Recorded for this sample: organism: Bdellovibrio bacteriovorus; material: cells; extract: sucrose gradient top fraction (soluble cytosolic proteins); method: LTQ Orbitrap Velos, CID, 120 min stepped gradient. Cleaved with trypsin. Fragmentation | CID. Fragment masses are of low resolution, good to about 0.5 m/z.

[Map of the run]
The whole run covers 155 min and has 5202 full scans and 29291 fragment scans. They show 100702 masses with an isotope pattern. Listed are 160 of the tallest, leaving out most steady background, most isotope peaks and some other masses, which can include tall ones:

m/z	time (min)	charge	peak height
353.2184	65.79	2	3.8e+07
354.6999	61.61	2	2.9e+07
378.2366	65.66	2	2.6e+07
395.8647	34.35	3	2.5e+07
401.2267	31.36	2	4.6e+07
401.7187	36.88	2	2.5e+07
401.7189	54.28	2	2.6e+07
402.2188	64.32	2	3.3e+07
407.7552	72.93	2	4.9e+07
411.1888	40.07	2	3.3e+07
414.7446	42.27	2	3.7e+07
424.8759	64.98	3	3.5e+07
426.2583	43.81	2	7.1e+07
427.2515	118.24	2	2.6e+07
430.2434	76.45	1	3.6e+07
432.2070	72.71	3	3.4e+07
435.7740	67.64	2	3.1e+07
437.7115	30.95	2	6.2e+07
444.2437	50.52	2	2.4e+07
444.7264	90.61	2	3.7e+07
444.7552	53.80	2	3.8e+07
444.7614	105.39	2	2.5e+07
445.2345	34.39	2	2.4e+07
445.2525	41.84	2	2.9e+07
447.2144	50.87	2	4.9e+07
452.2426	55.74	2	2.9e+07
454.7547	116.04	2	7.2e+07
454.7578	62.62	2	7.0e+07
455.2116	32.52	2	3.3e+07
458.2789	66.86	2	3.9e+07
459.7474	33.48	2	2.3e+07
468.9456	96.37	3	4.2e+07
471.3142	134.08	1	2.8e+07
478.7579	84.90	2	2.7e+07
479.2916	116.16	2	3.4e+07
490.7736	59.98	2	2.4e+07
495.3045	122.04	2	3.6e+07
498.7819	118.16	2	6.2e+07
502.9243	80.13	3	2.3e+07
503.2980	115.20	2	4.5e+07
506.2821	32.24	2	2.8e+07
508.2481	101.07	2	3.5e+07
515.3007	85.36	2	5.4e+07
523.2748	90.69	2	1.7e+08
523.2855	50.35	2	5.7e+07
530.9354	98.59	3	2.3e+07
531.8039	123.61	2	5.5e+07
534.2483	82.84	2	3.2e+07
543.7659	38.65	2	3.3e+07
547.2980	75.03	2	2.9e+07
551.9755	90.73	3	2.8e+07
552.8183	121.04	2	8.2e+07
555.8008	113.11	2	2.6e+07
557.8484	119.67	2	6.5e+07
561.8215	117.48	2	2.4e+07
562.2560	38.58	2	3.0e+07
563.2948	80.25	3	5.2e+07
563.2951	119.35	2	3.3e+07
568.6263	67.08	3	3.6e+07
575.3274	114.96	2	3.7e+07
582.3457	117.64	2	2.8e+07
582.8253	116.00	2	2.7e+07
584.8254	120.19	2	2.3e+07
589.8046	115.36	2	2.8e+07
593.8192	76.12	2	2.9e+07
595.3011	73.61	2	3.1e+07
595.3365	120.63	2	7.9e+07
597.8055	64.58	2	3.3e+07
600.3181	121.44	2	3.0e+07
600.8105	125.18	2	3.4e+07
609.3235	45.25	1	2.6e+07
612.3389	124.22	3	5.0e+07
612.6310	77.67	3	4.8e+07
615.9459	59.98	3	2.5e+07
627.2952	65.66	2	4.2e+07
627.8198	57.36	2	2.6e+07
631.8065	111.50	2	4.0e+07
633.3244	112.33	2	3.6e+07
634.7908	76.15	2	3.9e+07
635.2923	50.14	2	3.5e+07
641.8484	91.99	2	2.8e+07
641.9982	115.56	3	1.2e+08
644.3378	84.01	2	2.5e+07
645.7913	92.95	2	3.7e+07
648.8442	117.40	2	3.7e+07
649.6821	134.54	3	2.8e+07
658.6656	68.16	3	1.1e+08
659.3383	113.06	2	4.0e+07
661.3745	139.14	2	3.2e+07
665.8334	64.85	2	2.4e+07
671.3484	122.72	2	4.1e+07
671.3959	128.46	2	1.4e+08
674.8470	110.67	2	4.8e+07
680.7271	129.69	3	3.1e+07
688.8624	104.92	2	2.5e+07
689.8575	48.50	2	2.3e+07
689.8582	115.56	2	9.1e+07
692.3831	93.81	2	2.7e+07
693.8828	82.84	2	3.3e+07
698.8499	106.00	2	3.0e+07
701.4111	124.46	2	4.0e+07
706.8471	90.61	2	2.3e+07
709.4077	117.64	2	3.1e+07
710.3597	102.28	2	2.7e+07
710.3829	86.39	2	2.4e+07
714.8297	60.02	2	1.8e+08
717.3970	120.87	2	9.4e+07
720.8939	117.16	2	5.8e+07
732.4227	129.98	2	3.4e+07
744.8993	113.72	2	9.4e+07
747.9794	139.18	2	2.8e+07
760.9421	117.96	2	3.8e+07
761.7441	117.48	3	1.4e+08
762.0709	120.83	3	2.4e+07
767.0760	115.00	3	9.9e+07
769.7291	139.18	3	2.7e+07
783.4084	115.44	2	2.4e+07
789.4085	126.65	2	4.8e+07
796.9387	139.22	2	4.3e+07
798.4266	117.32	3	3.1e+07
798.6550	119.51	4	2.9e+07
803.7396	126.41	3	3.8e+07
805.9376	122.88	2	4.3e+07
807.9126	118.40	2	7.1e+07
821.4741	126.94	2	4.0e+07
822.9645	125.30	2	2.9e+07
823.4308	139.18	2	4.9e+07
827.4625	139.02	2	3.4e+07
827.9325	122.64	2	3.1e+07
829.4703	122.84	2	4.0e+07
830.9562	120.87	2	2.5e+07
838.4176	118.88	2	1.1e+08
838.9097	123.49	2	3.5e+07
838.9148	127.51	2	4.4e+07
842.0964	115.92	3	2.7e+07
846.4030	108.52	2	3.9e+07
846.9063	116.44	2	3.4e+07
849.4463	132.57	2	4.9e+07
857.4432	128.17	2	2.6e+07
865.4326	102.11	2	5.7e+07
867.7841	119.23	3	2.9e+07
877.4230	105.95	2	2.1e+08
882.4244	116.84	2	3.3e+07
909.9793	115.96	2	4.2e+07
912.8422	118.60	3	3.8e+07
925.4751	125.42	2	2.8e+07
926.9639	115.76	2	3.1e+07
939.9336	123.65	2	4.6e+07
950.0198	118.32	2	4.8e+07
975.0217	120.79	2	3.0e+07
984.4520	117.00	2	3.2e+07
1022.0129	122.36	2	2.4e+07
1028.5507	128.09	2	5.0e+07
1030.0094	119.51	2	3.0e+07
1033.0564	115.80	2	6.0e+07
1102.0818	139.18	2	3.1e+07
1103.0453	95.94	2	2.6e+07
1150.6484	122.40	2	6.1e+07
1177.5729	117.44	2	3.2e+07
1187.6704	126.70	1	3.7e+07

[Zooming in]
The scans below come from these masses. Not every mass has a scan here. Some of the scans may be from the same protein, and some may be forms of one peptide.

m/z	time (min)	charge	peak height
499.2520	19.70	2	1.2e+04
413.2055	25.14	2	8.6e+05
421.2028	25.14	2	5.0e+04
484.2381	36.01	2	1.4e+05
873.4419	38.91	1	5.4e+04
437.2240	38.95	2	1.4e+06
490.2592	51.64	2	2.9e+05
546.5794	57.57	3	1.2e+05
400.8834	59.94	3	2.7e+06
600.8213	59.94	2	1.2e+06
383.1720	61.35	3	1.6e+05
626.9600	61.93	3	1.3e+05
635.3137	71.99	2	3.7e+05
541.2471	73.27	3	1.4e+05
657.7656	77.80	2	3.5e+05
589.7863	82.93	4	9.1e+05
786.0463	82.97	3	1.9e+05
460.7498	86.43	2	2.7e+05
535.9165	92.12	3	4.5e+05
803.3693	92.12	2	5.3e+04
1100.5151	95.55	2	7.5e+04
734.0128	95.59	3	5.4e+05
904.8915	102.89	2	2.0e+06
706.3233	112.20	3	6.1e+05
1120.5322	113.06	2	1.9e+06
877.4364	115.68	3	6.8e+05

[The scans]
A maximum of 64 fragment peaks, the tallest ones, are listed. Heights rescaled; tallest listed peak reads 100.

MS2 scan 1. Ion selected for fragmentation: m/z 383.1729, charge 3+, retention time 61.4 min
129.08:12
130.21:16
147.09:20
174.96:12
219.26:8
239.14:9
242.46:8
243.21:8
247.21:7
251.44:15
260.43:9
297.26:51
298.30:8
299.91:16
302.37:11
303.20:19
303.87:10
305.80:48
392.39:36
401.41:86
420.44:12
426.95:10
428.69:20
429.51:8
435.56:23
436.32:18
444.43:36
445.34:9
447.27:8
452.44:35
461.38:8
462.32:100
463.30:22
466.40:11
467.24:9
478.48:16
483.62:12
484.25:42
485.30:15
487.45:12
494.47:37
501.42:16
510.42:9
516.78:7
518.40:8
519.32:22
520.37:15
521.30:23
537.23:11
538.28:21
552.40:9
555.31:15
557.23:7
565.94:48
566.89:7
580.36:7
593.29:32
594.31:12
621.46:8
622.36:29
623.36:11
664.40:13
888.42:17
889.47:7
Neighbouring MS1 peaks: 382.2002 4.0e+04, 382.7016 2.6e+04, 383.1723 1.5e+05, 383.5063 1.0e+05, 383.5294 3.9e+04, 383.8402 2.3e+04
Rank 1: C[Carbamidomethyl]WHAMDSLK
Certainty: 0.99
From: Aminopeptidase N (pepN, Q6MK88)
Peak identities: y4 = 462.32 | y7^2 or b6^2 = 401.41 | y5^2 = 297.26 | b3 = 484.25 | y8^2 = 494.47 | b6-H2O^2 or y7-H2O^2 = 392.39 | y5 = 593.29 | y4 M+1 = 463.30 | y1 = 147.09 | b7 = 888.42 | b8^2 = 501.42 | b4 = 555.31 | b3 M+1 = 485.30 | y6 = 664.40 | y1-H2O = 129.08 | y5 M+1 = 594.31 | y2 = 260.43 | b7 M+1 = 889.47

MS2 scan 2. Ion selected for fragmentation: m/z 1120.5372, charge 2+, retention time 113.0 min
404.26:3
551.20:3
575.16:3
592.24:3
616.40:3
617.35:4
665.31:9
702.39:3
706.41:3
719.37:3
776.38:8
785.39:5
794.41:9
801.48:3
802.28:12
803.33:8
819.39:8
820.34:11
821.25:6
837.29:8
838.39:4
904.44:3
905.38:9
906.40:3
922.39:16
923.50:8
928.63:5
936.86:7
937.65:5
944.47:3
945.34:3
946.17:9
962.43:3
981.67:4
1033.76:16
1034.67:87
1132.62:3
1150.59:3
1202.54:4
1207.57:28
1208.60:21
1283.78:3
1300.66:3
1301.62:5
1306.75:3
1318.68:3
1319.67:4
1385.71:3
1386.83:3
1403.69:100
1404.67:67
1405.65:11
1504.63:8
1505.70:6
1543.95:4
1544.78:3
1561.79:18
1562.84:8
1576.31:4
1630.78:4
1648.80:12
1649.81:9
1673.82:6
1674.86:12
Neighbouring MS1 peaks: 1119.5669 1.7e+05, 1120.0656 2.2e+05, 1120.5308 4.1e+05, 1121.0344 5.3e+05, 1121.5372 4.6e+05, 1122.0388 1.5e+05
Rank 1: WYNQSGTPVVSVQENFDAAK
Certainty: 0.99
From: Aminopeptidase N (pepN, Q6MK88)
Peak identities: y13 = 1403.69 | y13 M+1 = 1404.67 | y11 = 1207.57 | y11 M+1 = 1208.60 | y15 = 1561.79 | y8 = 922.39 | y16 = 1648.80 | b7-NH3 = 820.34 | y7 = 794.41 | y8-NH3 = 905.38 | y6 = 665.31 | y18^2 = 946.17 | y16 M+1 = 1649.81 | b7-H2O = 819.39 | y15 M+1 = 1562.84 | y8 M+1 = 923.50 | b7 = 837.29 | y14 = 1504.63 | y7-H2O = 776.38 | y14 M+1 = 1505.70 | b7-NH3 M+1 = 821.25 | b12-NH3 = 1301.62 | y16-H2O = 1630.78 | b7 M+1 = 838.39 | b11-NH3 = 1202.54 | b12 = 1318.68 | b4-NH3 = 575.16 | y13-H2O = 1385.71 | y8-H2O = 904.44 | y5 = 551.20 | y12 = 1306.75 | y13^2 = 702.39 | y13-H2O M+1 = 1386.83 | b10 = 1132.62 | y4 = 404.26 | b12-H2O = 1300.66 | b6-NH3 = 719.37 | b4 = 592.24

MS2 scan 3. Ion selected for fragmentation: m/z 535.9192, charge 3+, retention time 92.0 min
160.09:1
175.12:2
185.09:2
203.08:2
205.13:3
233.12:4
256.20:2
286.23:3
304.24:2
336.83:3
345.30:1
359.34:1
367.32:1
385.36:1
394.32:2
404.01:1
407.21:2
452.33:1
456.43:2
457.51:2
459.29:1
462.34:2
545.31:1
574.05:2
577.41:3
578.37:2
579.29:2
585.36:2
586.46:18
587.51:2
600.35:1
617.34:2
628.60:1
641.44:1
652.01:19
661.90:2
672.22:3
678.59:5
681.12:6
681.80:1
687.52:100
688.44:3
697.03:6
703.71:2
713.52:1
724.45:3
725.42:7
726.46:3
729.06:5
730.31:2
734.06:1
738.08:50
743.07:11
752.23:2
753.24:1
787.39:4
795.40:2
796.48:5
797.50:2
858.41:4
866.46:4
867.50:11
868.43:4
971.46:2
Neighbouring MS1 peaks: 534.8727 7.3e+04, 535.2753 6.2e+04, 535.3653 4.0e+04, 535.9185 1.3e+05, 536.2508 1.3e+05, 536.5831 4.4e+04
Rank 1: MTAMSILADSDSAHR
Certainty: 0.99
From: Aminopeptidase N (pepN, Q6MK88)
Peak identities: y13^2 = 687.52 | y14^2 = 738.08 | y12^2 = 652.01 | y11^2 = 586.46 | b2 = 233.12 | y7 = 787.39 | y8 = 858.41 | y6 = 672.22 | y11-H2O^2 = 577.41 | b3-H2O = 286.23 | y6^2 = 336.83 | a2 = 205.13 | y5 = 585.36 | b7-H2O = 730.31

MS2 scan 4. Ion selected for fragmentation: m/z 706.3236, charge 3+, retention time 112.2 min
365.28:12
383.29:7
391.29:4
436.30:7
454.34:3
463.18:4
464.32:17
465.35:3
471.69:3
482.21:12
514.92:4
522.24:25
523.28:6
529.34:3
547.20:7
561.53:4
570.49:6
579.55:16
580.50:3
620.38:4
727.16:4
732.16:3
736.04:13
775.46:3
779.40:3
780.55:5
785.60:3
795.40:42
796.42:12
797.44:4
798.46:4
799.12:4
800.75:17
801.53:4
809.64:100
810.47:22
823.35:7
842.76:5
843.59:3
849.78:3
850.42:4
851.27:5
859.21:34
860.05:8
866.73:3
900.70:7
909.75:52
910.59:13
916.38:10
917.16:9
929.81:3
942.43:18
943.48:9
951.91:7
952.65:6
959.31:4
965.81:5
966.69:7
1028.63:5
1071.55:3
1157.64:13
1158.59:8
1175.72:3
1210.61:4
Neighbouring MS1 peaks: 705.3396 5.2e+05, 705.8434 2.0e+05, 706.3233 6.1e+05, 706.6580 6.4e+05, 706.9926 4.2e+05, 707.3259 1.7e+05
Rank 1: EGLTVFRDQEFSADMTDR
Certainty: 0.99
From: Aminopeptidase N (pepN, Q6MK88)
Peak identities: y13^2 = 809.64 | y15^2 = 909.75 | y7 = 795.40 | y14^2 = 859.21 | y4 = 522.24 | y8 = 942.43 | b10-H2O^2 = 579.55 | y12^2 = 736.04 | b10-H2O = 1157.64 | b5-H2O = 482.21 | y7 M+1 = 796.42 | y8 M+1 = 943.48 | b10-H2O M+1 = 1158.59 | b4-H2O = 383.29 | y4 M+1 = 523.28 | y3 = 391.29 | b10 = 1175.72 | y9 = 1071.55

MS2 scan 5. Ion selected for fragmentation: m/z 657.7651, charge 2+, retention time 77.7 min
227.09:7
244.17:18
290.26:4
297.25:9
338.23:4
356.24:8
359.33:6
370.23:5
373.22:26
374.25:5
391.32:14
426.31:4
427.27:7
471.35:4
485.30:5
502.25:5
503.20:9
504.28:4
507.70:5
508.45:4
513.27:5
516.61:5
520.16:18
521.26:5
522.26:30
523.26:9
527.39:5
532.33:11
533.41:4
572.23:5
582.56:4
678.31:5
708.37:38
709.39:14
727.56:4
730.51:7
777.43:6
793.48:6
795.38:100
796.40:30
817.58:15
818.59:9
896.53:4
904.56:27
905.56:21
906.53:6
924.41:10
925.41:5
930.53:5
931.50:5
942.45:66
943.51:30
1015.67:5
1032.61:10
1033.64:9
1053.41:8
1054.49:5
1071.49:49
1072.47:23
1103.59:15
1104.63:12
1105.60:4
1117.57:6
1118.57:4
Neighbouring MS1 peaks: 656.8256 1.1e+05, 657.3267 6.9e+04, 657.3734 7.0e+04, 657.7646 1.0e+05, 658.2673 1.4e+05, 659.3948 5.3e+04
Compared with scan 4, the neutral mass is about 802.43 Da lighter. Recurring here: scan 4's y3, y4, y7, y8 and y9. Moved by the same mass: that scan's b10 to 373.22 (b3 here).
Rank 1: DQEFSADMTDR
Certainty: 0.99
From: Aminopeptidase N (pepN, Q6MK88)
Peak identities: y7 = 795.38 | y8 = 942.45 | y9 = 1071.49 | y6 = 708.37 | y7 M+1 = 796.40 | y4 = 522.26 | y8 M+1 = 943.51 | b3 = 373.22 | y9 M+1 = 1072.47 | b4 = 520.16 | b2 = 244.17 | y3 = 391.32 | y6 M+1 = 709.39 | b8 = 924.41 | b4-NH3 = 503.20 | y4 M+1 = 523.26 | y9-H2O = 1053.41 | b3-NH3 = 356.24 | b2-NH3 = 227.09 | b7 = 793.48 | y7-H2O = 777.43 | b6 = 678.31 | b4 M+1 = 521.26 | b4-H2O = 502.25 | y2 = 290.26

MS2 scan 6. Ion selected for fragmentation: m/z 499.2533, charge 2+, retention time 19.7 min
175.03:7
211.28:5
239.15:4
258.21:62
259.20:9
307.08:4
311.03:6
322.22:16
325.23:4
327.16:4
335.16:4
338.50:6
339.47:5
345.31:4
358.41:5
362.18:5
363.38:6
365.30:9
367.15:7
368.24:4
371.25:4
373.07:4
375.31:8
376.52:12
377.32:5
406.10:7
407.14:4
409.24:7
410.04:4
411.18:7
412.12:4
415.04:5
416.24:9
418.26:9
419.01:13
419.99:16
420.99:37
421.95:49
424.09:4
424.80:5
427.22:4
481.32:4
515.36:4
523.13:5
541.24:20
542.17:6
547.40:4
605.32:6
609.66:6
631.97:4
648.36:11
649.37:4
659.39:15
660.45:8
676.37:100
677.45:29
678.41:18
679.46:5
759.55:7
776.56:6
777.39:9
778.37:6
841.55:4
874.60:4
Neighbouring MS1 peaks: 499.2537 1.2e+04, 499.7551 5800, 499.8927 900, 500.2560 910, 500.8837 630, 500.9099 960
Rank 1: RVHPGEM[Oxidation]R
Certainty: 0.95
From: Aminopeptidase N (pepN, Q6MK88)
Peak identities: b6 = 676.37 | y7^2 = 420.99 | b6 M+1 = 677.45 | y2 = 322.22 | b6-NH3 = 659.39 | a6 = 648.36 | a3 = 365.30 | b6-NH3 M+1 = 660.45 | b3-H2O = 375.31 | y1 = 175.03 | y5 = 605.32 | b5 = 547.40 | b2-NH3 = 239.15

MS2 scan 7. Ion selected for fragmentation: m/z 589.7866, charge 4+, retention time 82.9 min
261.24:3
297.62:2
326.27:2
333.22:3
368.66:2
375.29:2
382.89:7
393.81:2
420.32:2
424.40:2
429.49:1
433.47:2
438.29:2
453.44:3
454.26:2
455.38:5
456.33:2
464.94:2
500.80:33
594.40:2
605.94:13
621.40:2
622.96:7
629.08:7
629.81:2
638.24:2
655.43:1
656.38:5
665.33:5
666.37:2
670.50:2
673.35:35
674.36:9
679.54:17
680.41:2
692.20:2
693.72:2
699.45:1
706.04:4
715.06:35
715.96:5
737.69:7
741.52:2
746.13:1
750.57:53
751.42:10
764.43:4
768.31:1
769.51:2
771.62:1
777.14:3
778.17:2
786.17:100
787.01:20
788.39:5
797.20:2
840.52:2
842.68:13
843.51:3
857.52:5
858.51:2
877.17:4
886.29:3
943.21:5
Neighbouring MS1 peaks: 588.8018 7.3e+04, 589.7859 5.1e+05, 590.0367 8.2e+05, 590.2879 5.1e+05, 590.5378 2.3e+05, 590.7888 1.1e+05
Rank 1: RHDGQAVTTEDFAAAISNPNNK
Certainty: 0.99
From: Aminopeptidase N (pepN, Q6MK88)
Peak identities: b15^2 = 786.17 | b14^2 = 750.57 | b13^2 = 715.06 | y6 = 673.35 | b12^2 = 679.54 | b11^2 = 605.94 | b16^2 = 842.68 | y6 M+1 = 674.36 | b18^2 = 943.21 | b6 = 665.33 | y8 = 857.52 | b7 = 764.43 | b6^2 = 333.22 | y2 = 261.24 | b5^2 = 297.62 | y7^2 = 393.81 | y8 M+1 = 858.51 | b6 M+1 = 666.37

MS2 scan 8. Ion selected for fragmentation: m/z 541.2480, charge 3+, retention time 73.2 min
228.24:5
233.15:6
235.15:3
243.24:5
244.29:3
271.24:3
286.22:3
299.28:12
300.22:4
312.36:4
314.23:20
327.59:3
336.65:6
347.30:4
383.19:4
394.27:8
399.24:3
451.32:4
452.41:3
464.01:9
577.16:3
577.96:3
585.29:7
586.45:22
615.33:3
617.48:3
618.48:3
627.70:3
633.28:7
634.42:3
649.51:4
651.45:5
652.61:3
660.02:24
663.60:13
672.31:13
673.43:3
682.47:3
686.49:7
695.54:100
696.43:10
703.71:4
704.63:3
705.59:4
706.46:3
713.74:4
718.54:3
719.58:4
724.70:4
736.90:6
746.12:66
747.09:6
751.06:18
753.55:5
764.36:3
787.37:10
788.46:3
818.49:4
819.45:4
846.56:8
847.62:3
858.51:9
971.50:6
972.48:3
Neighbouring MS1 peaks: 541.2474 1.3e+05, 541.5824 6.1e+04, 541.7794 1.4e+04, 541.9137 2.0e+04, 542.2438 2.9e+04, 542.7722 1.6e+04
Compared with scan 3, this peptide measures about 15.99 Da heavier. Shared peaks include that scan's b2, y5, y6, y7, y8 and y11^2. Shifted by that mass, divided by the ion's charge: scan 3's y12^2 to 660.02, y13^2 to 695.54, y14^2 to 746.12.
Rank 1: MTAM[Oxidation]SILADSDSAHR
Certainty: 0.99
From: Aminopeptidase N (pepN, Q6MK88)
Peak identities: y13^2 = 695.54 | y14^2 = 746.12 | y12^2 = 660.02 | y11^2 = 586.45 | y6 = 672.31 | y7 = 787.37 | y8 = 858.51 | y13^3 = 464.01 | y7^2 = 394.27 | b6-H2O = 633.28 | y5 = 585.29 | b2 = 233.15 | y9 = 971.50 | b4 = 451.32 | y7 M+1 = 788.46 | b6-H2O M+1 = 634.42 | b7 = 764.36 | y6 M+1 = 673.43 | y9 M+1 = 972.48

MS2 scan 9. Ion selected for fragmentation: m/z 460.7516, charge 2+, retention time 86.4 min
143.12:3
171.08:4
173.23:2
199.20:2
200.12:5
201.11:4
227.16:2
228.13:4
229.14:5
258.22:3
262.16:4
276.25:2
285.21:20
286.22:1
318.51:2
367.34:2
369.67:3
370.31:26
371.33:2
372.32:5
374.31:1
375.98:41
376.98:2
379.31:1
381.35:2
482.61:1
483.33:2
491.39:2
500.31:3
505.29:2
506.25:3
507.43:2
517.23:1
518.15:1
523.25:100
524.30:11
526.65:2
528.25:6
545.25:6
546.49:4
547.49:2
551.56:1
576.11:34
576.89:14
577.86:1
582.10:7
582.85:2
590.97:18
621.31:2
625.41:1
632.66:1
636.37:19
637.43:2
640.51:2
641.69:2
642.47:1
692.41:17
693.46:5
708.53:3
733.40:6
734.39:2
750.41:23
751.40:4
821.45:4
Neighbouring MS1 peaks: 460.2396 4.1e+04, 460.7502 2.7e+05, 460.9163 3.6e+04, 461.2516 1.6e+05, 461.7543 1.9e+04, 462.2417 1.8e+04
Rank 1: GLNIFNSR
Certainty: 0.90
From: Aminopeptidase N (pepN, Q6MK88)
Peak identities: y4 = 523.25 | y6^2 = 375.98 | a4 = 370.31 | y6 = 750.41 | b3 = 285.21 | y5 = 636.37 | y4 M+1 = 524.30 | b5 = 545.25 | b5-NH3 = 528.25 | y6-NH3 = 733.40 | y6 M+1 = 751.40 | b2 = 171.08 | y2 = 262.16 | a2 = 143.12 | y4-NH3 = 506.25 | y6-NH3 M+1 = 734.39 | y5 M+1 = 637.43

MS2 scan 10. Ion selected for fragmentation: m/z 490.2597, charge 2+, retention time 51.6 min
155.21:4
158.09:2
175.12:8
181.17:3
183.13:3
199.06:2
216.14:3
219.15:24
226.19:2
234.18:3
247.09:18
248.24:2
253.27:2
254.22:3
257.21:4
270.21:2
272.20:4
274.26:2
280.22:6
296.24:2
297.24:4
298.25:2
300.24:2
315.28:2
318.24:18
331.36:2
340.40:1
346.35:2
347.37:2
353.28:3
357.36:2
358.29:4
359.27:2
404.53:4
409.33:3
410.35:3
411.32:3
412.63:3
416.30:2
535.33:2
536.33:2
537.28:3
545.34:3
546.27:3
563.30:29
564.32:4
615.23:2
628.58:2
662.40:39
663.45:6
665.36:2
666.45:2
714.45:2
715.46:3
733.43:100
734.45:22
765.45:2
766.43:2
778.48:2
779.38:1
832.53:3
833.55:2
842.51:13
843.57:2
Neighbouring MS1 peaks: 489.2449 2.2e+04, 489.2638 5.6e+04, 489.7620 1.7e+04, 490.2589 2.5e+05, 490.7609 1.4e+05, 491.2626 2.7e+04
Rank 1: M[Oxidation]VAVESLSK
Certainty: 0.99
From: Aminopeptidase N (pepN, Q6MK88)
Peak identities: y7 = 733.43 | y6 = 662.40 | y5 = 563.30 | a2 = 219.15 | y7 M+1 = 734.45 | b2 = 247.09 | b3 = 318.24 | y6 M+1 = 663.45 | y5 M+1 = 564.32 | y8 = 832.53 | y2-H2O = 216.14 | y2 = 234.18 | y5-H2O = 545.34 | y7-H2O = 715.46 | y4-H2O = 416.30

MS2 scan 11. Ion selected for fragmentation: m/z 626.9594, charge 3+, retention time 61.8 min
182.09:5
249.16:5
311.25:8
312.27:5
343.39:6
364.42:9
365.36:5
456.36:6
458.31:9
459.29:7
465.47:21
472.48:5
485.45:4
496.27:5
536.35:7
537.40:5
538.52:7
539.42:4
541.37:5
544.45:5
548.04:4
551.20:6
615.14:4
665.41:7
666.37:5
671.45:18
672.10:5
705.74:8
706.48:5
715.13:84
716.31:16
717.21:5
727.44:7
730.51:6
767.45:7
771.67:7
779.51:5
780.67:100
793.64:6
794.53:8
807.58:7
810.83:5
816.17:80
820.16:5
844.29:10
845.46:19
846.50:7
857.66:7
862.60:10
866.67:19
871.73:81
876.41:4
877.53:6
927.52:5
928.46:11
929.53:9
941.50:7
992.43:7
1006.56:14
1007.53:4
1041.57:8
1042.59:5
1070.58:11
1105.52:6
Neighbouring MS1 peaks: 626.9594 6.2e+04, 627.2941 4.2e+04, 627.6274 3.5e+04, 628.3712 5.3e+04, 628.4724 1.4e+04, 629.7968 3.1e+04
Rank 1: M[Oxidation]TAMSILADSDSAHREK
Certainty: 0.99
From: Aminopeptidase N (pepN, Q6MK88)
Peak identities: y14^2 = 780.67 | y13^2 = 715.13 | y15^2 = 816.17 | y8^2 = 465.47 | y16^2 = 866.67 | y12^2 = 671.45 | y6^2 = 364.42 | y6 = 727.44 | b2 = 249.16

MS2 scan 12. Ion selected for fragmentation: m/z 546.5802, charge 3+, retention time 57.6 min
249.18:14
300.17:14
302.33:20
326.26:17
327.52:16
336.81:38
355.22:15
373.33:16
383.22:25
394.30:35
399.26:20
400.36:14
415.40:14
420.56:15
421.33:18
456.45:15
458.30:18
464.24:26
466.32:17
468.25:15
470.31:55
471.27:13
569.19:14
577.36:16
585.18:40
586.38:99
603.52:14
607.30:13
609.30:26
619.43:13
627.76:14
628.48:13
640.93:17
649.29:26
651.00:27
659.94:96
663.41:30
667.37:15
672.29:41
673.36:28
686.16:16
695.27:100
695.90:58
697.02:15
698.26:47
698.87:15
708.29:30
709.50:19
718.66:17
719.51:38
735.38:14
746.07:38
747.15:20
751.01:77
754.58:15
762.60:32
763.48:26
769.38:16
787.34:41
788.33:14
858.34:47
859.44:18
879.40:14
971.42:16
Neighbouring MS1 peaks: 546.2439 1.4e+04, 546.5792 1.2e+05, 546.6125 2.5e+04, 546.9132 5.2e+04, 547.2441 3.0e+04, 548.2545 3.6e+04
Compared with scan 8, this peptide measures about 16.00 Da heavier. Shared peaks include that scan's y7, y7^2, y8, y9, y11^2, y12^2, y13^2 and y14^2. Moved by the same mass: that scan's b2 to 249.18.
Rank 1: M[Oxidation]TAM[Oxidation]SILADSDSAHR
Certainty: 0.99
From: Aminopeptidase N (pepN, Q6MK88)
Peak identities: y13^2 = 695.27 | y11^2 = 586.38 | y12^2 = 659.94 | y4 = 470.31 | y8 = 858.34 | y6 = 672.29 | y7 = 787.34 | y5 = 585.18 | y6^2 = 336.81 | y14^2 = 746.07 | y7^2 = 394.30 | b6-H2O = 649.29 | y3 = 383.22 | y8 M+1 = 859.44 | y9 = 971.42 | b6 = 667.37 | y7 M+1 = 788.33 | b2 = 249.18 | b12^2 = 628.48 | b12-H2O^2 = 619.43 | y4 M+1 = 471.27

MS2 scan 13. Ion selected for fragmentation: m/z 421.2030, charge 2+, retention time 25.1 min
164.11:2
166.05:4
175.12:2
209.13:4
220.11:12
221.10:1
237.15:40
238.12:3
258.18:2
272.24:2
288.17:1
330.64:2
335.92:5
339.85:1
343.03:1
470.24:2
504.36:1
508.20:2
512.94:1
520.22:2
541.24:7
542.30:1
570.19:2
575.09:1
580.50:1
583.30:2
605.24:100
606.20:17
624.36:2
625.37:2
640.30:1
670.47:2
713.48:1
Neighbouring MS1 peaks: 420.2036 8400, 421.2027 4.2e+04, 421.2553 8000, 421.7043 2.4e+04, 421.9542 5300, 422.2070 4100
Rank 1: VHPGEM[Oxidation]R
Certainty: 0.98
From: Aminopeptidase N (pepN, Q6MK88)
Peak identities: y5 = 605.24 | b2 = 237.15 | y5 M+1 = 606.20 | b2-NH3 = 220.11 | a2 = 209.13

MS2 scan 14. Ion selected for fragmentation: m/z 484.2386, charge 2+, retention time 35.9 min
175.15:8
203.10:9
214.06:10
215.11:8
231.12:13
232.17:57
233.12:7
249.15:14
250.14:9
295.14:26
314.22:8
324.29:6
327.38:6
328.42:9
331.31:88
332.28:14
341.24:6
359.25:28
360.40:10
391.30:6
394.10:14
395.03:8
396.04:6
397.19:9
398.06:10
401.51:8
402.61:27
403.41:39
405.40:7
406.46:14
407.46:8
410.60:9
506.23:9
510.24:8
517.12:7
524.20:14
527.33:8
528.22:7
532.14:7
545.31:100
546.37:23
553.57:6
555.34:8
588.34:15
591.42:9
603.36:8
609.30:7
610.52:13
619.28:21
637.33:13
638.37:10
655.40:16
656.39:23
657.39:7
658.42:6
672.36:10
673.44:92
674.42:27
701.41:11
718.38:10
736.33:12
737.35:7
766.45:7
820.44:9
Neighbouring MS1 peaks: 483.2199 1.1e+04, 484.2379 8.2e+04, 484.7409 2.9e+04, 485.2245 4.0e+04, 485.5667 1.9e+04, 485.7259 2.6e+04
Rank 1: M[Oxidation]M[Oxidation]QTIVGR
Certainty: 0.99
From: Aminopeptidase N (pepN, Q6MK88)
Peak identities: y5 = 545.31 | y6 = 673.44 | y3 = 331.31 | y2 = 232.17 | y6 M+1 = 674.42 | b2 = 295.14 | y5 M+1 = 546.37 | y6-NH3 = 656.39 | b5-H2O = 619.28 | y6-H2O = 655.40 | b4 = 524.20 | b5 = 637.33 | b6 = 736.33 | b6-H2O = 718.38 | b4-H2O = 506.23 | y7 = 820.44 | y5-H2O = 527.33 | y3-NH3 = 314.22 | y1 = 175.15 | y6-NH3 M+1 = 657.39 | a5 = 609.30 | b6 M+1 = 737.35

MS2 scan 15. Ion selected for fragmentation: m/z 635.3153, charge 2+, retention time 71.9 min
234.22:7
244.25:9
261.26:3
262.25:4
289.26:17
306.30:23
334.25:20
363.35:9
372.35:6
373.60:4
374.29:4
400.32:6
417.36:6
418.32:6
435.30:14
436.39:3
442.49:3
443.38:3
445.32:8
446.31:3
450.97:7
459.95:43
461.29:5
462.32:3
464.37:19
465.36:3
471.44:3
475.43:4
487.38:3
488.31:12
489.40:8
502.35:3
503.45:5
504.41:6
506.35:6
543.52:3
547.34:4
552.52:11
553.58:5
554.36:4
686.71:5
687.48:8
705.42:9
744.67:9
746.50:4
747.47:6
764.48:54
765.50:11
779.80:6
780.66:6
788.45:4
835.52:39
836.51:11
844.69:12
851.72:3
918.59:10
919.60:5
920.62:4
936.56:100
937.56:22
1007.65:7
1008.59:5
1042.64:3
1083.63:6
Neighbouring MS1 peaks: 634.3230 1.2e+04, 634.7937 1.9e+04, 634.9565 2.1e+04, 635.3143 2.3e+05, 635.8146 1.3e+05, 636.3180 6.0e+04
Rank 1: WFTAQATTTSR
Certainty: 0.99
From: Aminopeptidase N (pepN, Q6MK88)
Peak identities: y9 = 936.56 | y7 = 764.48 | y9-H2O^2 = 459.95 | y8 = 835.52 | a2 = 306.30 | y9 M+1 = 937.56 | b2 = 334.25 | y4 = 464.37 | b3 = 435.30 | b4-H2O = 488.31 | y8 M+1 = 836.51 | y7 M+1 = 765.50 | y9-H2O = 918.59 | b6 = 705.42 | y2-H2O = 244.25 | y3 = 363.35 | b6-H2O = 687.48 | b3-H2O = 417.36 | y7-NH3 = 747.47 | y10 = 1083.63 | b4 = 506.35 | b9 = 1008.59 | y5-H2O = 547.34 | b7-H2O = 788.45 | y2 = 262.25 | y7-H2O = 746.50 | y4 M+1 = 465.36 | b3 M+1 = 436.39

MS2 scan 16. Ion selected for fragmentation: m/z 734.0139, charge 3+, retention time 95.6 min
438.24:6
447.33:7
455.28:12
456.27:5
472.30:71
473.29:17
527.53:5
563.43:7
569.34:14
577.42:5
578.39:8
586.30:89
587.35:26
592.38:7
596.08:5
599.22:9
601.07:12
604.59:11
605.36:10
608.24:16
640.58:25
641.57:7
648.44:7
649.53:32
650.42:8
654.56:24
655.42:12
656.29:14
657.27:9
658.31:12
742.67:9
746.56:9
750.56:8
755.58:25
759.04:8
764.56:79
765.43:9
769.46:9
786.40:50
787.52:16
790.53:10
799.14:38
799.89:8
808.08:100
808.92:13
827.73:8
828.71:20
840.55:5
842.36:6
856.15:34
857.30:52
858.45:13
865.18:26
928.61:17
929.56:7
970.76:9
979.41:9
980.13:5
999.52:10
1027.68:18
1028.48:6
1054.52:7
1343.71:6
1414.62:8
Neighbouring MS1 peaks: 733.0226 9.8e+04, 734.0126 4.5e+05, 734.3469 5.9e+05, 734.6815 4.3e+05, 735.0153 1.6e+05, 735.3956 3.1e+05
Compared with scan 7, the neutral mass is about 156.10 Da lighter. Recurring here: scan 7's y8. Shifted by that mass, divided by the ion's charge: that scan's b7 to 608.24 (b6 here), b16^2 to 764.56 (b15^2 here), b18^2 to 865.18 (b17^2 here).
Rank 1: HDGQAVTTEDFAAAISNPNNK
Certainty: 0.99
From: Aminopeptidase N (pepN, Q6MK88)
Peak identities: b16^2 = 808.08 | y5 = 586.30 | b15^2 = 764.56 | y4 = 472.30 | y8 = 857.30 | y7 = 786.40 | b16-H2O^2 = 799.14 | b17-H2O^2 = 856.15 | y5 M+1 = 587.35 | b17^2 = 865.18 | b15-H2O^2 = 755.58 | b20^2 = 1027.68 | y9 = 928.61 | y4 M+1 = 473.29 | y7 M+1 = 787.52 | b6 = 608.24 | y5-NH3 = 569.34 | y6-NH3 = 656.29 | y8 M+1 = 858.45 | y4-NH3 = 455.28 | y10 = 999.52 | y7-NH3 = 769.46 | y14^2 = 746.56 | b19^2 = 970.76 | b14 = 1414.62 | b11-H2O^2 = 592.38 | b10 = 1054.52 | y9 M+1 = 929.56 | b4 = 438.24 | b13 = 1343.71

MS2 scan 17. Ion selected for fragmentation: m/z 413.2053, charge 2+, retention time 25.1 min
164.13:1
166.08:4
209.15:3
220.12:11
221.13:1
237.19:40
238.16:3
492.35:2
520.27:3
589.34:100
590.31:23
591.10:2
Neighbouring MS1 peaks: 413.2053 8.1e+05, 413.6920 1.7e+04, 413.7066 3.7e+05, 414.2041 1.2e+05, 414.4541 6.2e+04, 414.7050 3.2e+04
Rank 1: VHPGEMR
Certainty: 0.99
From: Aminopeptidase N (pepN, Q6MK88)
Peak identities: y5 = 589.34 | b2 = 237.19 | y5 M+1 = 590.31 | b2-NH3 = 220.12 | a2 = 209.15 | b5 = 520.27

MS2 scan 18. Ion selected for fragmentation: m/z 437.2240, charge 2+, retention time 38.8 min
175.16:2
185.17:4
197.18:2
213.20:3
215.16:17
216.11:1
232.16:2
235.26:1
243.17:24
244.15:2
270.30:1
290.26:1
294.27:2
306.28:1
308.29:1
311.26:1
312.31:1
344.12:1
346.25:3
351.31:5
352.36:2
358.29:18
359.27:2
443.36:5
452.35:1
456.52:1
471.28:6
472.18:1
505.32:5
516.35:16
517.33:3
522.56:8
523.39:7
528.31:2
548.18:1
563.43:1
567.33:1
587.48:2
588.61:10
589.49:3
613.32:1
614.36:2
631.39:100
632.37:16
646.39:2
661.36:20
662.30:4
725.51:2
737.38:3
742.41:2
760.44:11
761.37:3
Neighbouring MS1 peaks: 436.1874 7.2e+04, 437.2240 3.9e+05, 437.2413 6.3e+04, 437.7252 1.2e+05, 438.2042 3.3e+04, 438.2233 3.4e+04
Rank 1: IEDLGNGR
Certainty: 0.99
From: Aminopeptidase N (pepN, Q6MK88)
Peak identities: y6 = 631.39 | b2 = 243.17 | b3 = 358.29 | a2 or y2-NH3 = 215.16 | y6 M+1 = 632.37 | y5 = 516.35 | y7 = 760.44 | b4 = 471.28 | a4 = 443.36 | y3 = 346.25 | y5 M+1 = 517.33 | y7 M+1 = 761.37 | y7-H2O = 742.41 | b3 M+1 = 359.27 | b4 M+1 = 472.18

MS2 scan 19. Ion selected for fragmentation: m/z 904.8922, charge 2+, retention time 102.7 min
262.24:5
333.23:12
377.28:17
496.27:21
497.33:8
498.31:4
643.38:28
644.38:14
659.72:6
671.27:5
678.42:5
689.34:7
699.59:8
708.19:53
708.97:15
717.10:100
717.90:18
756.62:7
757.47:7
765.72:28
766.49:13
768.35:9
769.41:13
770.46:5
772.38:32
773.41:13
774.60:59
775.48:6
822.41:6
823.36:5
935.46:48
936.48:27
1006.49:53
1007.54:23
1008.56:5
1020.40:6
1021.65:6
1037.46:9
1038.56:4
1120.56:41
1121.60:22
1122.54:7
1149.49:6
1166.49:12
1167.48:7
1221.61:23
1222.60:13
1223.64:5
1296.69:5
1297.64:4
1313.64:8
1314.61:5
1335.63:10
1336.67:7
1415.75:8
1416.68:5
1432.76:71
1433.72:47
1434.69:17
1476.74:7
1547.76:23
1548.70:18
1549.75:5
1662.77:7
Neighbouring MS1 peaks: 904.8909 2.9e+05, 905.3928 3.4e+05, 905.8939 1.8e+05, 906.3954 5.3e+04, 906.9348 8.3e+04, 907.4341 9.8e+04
Rank 1: FNDPNTNAYEFYADK
Certainty: 0.99
From: Aminopeptidase N (pepN, Q6MK88)
Peak identities: y12^2 = 717.10 | y12 = 1432.76 | y13^2 = 774.60 | y8 = 1006.49 | y7 = 935.46 | y12 M+1 = 1433.72 | y9 = 1120.56 | y6 = 772.38 | y5 = 643.38 | y7 M+1 = 936.48 | y8 M+1 = 1007.54 | y13 or b13 = 1547.76 | y10 = 1221.61 | y9 M+1 = 1121.60 | y4 = 496.27 | b3 = 377.28 | y5 M+1 = 644.38 | y6 M+1 = 773.41 | y10 M+1 = 1222.60 | b10 = 1166.49 | y3 = 333.23 | y11 = 1335.63 | b9 = 1037.46 | b11 = 1313.64 | y4 M+1 = 497.33 | y12-NH3 = 1415.75 | b12 = 1476.74 | b6 = 689.34 | b14 = 1662.77 | y11 M+1 = 1336.67 | b10 M+1 = 1167.48 | y14-H2O^2 = 822.41 | b10-NH3 = 1149.49 | b9-NH3 = 1020.40 | y12-NH3 M+1 = 1416.68 | b6-H2O = 671.27 | b11 M+1 = 1314.61 | b11-NH3 = 1296.69 | b11-NH3 M+1 = 1297.64 | b9 M+1 = 1038.56

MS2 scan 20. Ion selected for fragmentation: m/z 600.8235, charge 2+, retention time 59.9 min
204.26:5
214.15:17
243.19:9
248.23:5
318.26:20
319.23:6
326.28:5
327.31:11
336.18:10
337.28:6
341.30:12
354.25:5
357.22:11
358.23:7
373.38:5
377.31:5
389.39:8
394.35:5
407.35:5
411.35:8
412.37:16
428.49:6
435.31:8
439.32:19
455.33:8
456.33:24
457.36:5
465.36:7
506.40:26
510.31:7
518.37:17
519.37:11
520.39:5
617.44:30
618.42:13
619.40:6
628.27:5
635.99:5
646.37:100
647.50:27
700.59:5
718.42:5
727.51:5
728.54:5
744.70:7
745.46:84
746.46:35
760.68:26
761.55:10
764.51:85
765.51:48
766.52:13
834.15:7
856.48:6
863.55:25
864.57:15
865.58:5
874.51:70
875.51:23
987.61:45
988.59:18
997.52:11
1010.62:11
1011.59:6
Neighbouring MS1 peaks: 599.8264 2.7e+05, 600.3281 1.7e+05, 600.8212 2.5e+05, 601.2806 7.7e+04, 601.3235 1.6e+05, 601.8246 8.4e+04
Rank 1: VNLEVYAAHGK
Certainty: 0.99
From: Aminopeptidase N (pepN, Q6MK88)
Peak identities: y6 = 646.37 | y7 = 745.46 | y8 = 874.51 | y9 = 987.61 | y7 M+1 = 746.46 | y6 M+1 = 647.50 | b4 = 456.33 | y8 M+1 = 875.51 | b4-NH3 = 439.32 | y9 M+1 = 988.59 | b2 = 214.15 | y4 = 412.37 | y3 = 341.30 | b3 = 327.31 | b9 = 997.52 | y5-H2O = 465.36 | y8-H2O = 856.48 | b4 M+1 = 457.36 | y7-H2O = 727.51 | b6 = 718.42 | y7^2 = 373.38 | y4-H2O = 394.35 | y2 = 204.26

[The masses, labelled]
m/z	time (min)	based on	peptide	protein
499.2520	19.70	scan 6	RVHPGEM[Oxidation]R	pepN
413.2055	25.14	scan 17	VHPGEMR	pepN
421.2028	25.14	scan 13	VHPGEM[Oxidation]R	pepN
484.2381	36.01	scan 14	M[Oxidation]M[Oxidation]QTIVGR	pepN
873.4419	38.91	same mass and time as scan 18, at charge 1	IEDLGNGR	pepN
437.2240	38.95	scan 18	IEDLGNGR	pepN
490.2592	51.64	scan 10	M[Oxidation]VAVESLSK	pepN
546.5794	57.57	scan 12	M[Oxidation]TAM[Oxidation]SILADSDSAHR	pepN
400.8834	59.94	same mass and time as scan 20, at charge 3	VNLEVYAAHGK	pepN
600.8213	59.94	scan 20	VNLEVYAAHGK	pepN
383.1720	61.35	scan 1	C[Carbamidomethyl]WHAMDSLK	pepN
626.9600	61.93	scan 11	M[Oxidation]TAMSILADSDSAHREK	pepN
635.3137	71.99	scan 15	WFTAQATTTSR	pepN
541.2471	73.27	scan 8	MTAM[Oxidation]SILADSDSAHR	pepN
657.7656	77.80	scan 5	DQEFSADMTDR	pepN
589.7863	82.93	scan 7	RHDGQAVTTEDFAAAISNPNNK	pepN
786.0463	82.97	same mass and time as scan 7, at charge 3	RHDGQAVTTEDFAAAISNPNNK	pepN
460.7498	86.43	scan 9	GLNIFNSR	pepN
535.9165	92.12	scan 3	MTAMSILADSDSAHR	pepN
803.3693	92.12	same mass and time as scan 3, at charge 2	MTAMSILADSDSAHR	pepN
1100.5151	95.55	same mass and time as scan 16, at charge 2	HDGQAVTTEDFAAAISNPNNK	pepN
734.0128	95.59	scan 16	HDGQAVTTEDFAAAISNPNNK	pepN
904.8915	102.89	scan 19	FNDPNTNAYEFYADK	pepN
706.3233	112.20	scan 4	EGLTVFRDQEFSADMTDR	pepN
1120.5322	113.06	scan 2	WYNQSGTPVVSVQENFDAAK	pepN
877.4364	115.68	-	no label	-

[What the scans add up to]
- Scans 1, 2, 3, 4, 5, 6, 7, 8, 9, 10, 11, 12, 13, 14, 15, 16, 17, 18, 19 and 20: 17 peptides of Aminopeptidase N (pepN, Q6MK88). These scans cover residues 42-49, 162-169, 207-217, 221-229, 265-272, 318-335, 388-395, 408-429, 437-456, 717-733, 752-762, 800-814 and 854-862 of its 873 residues.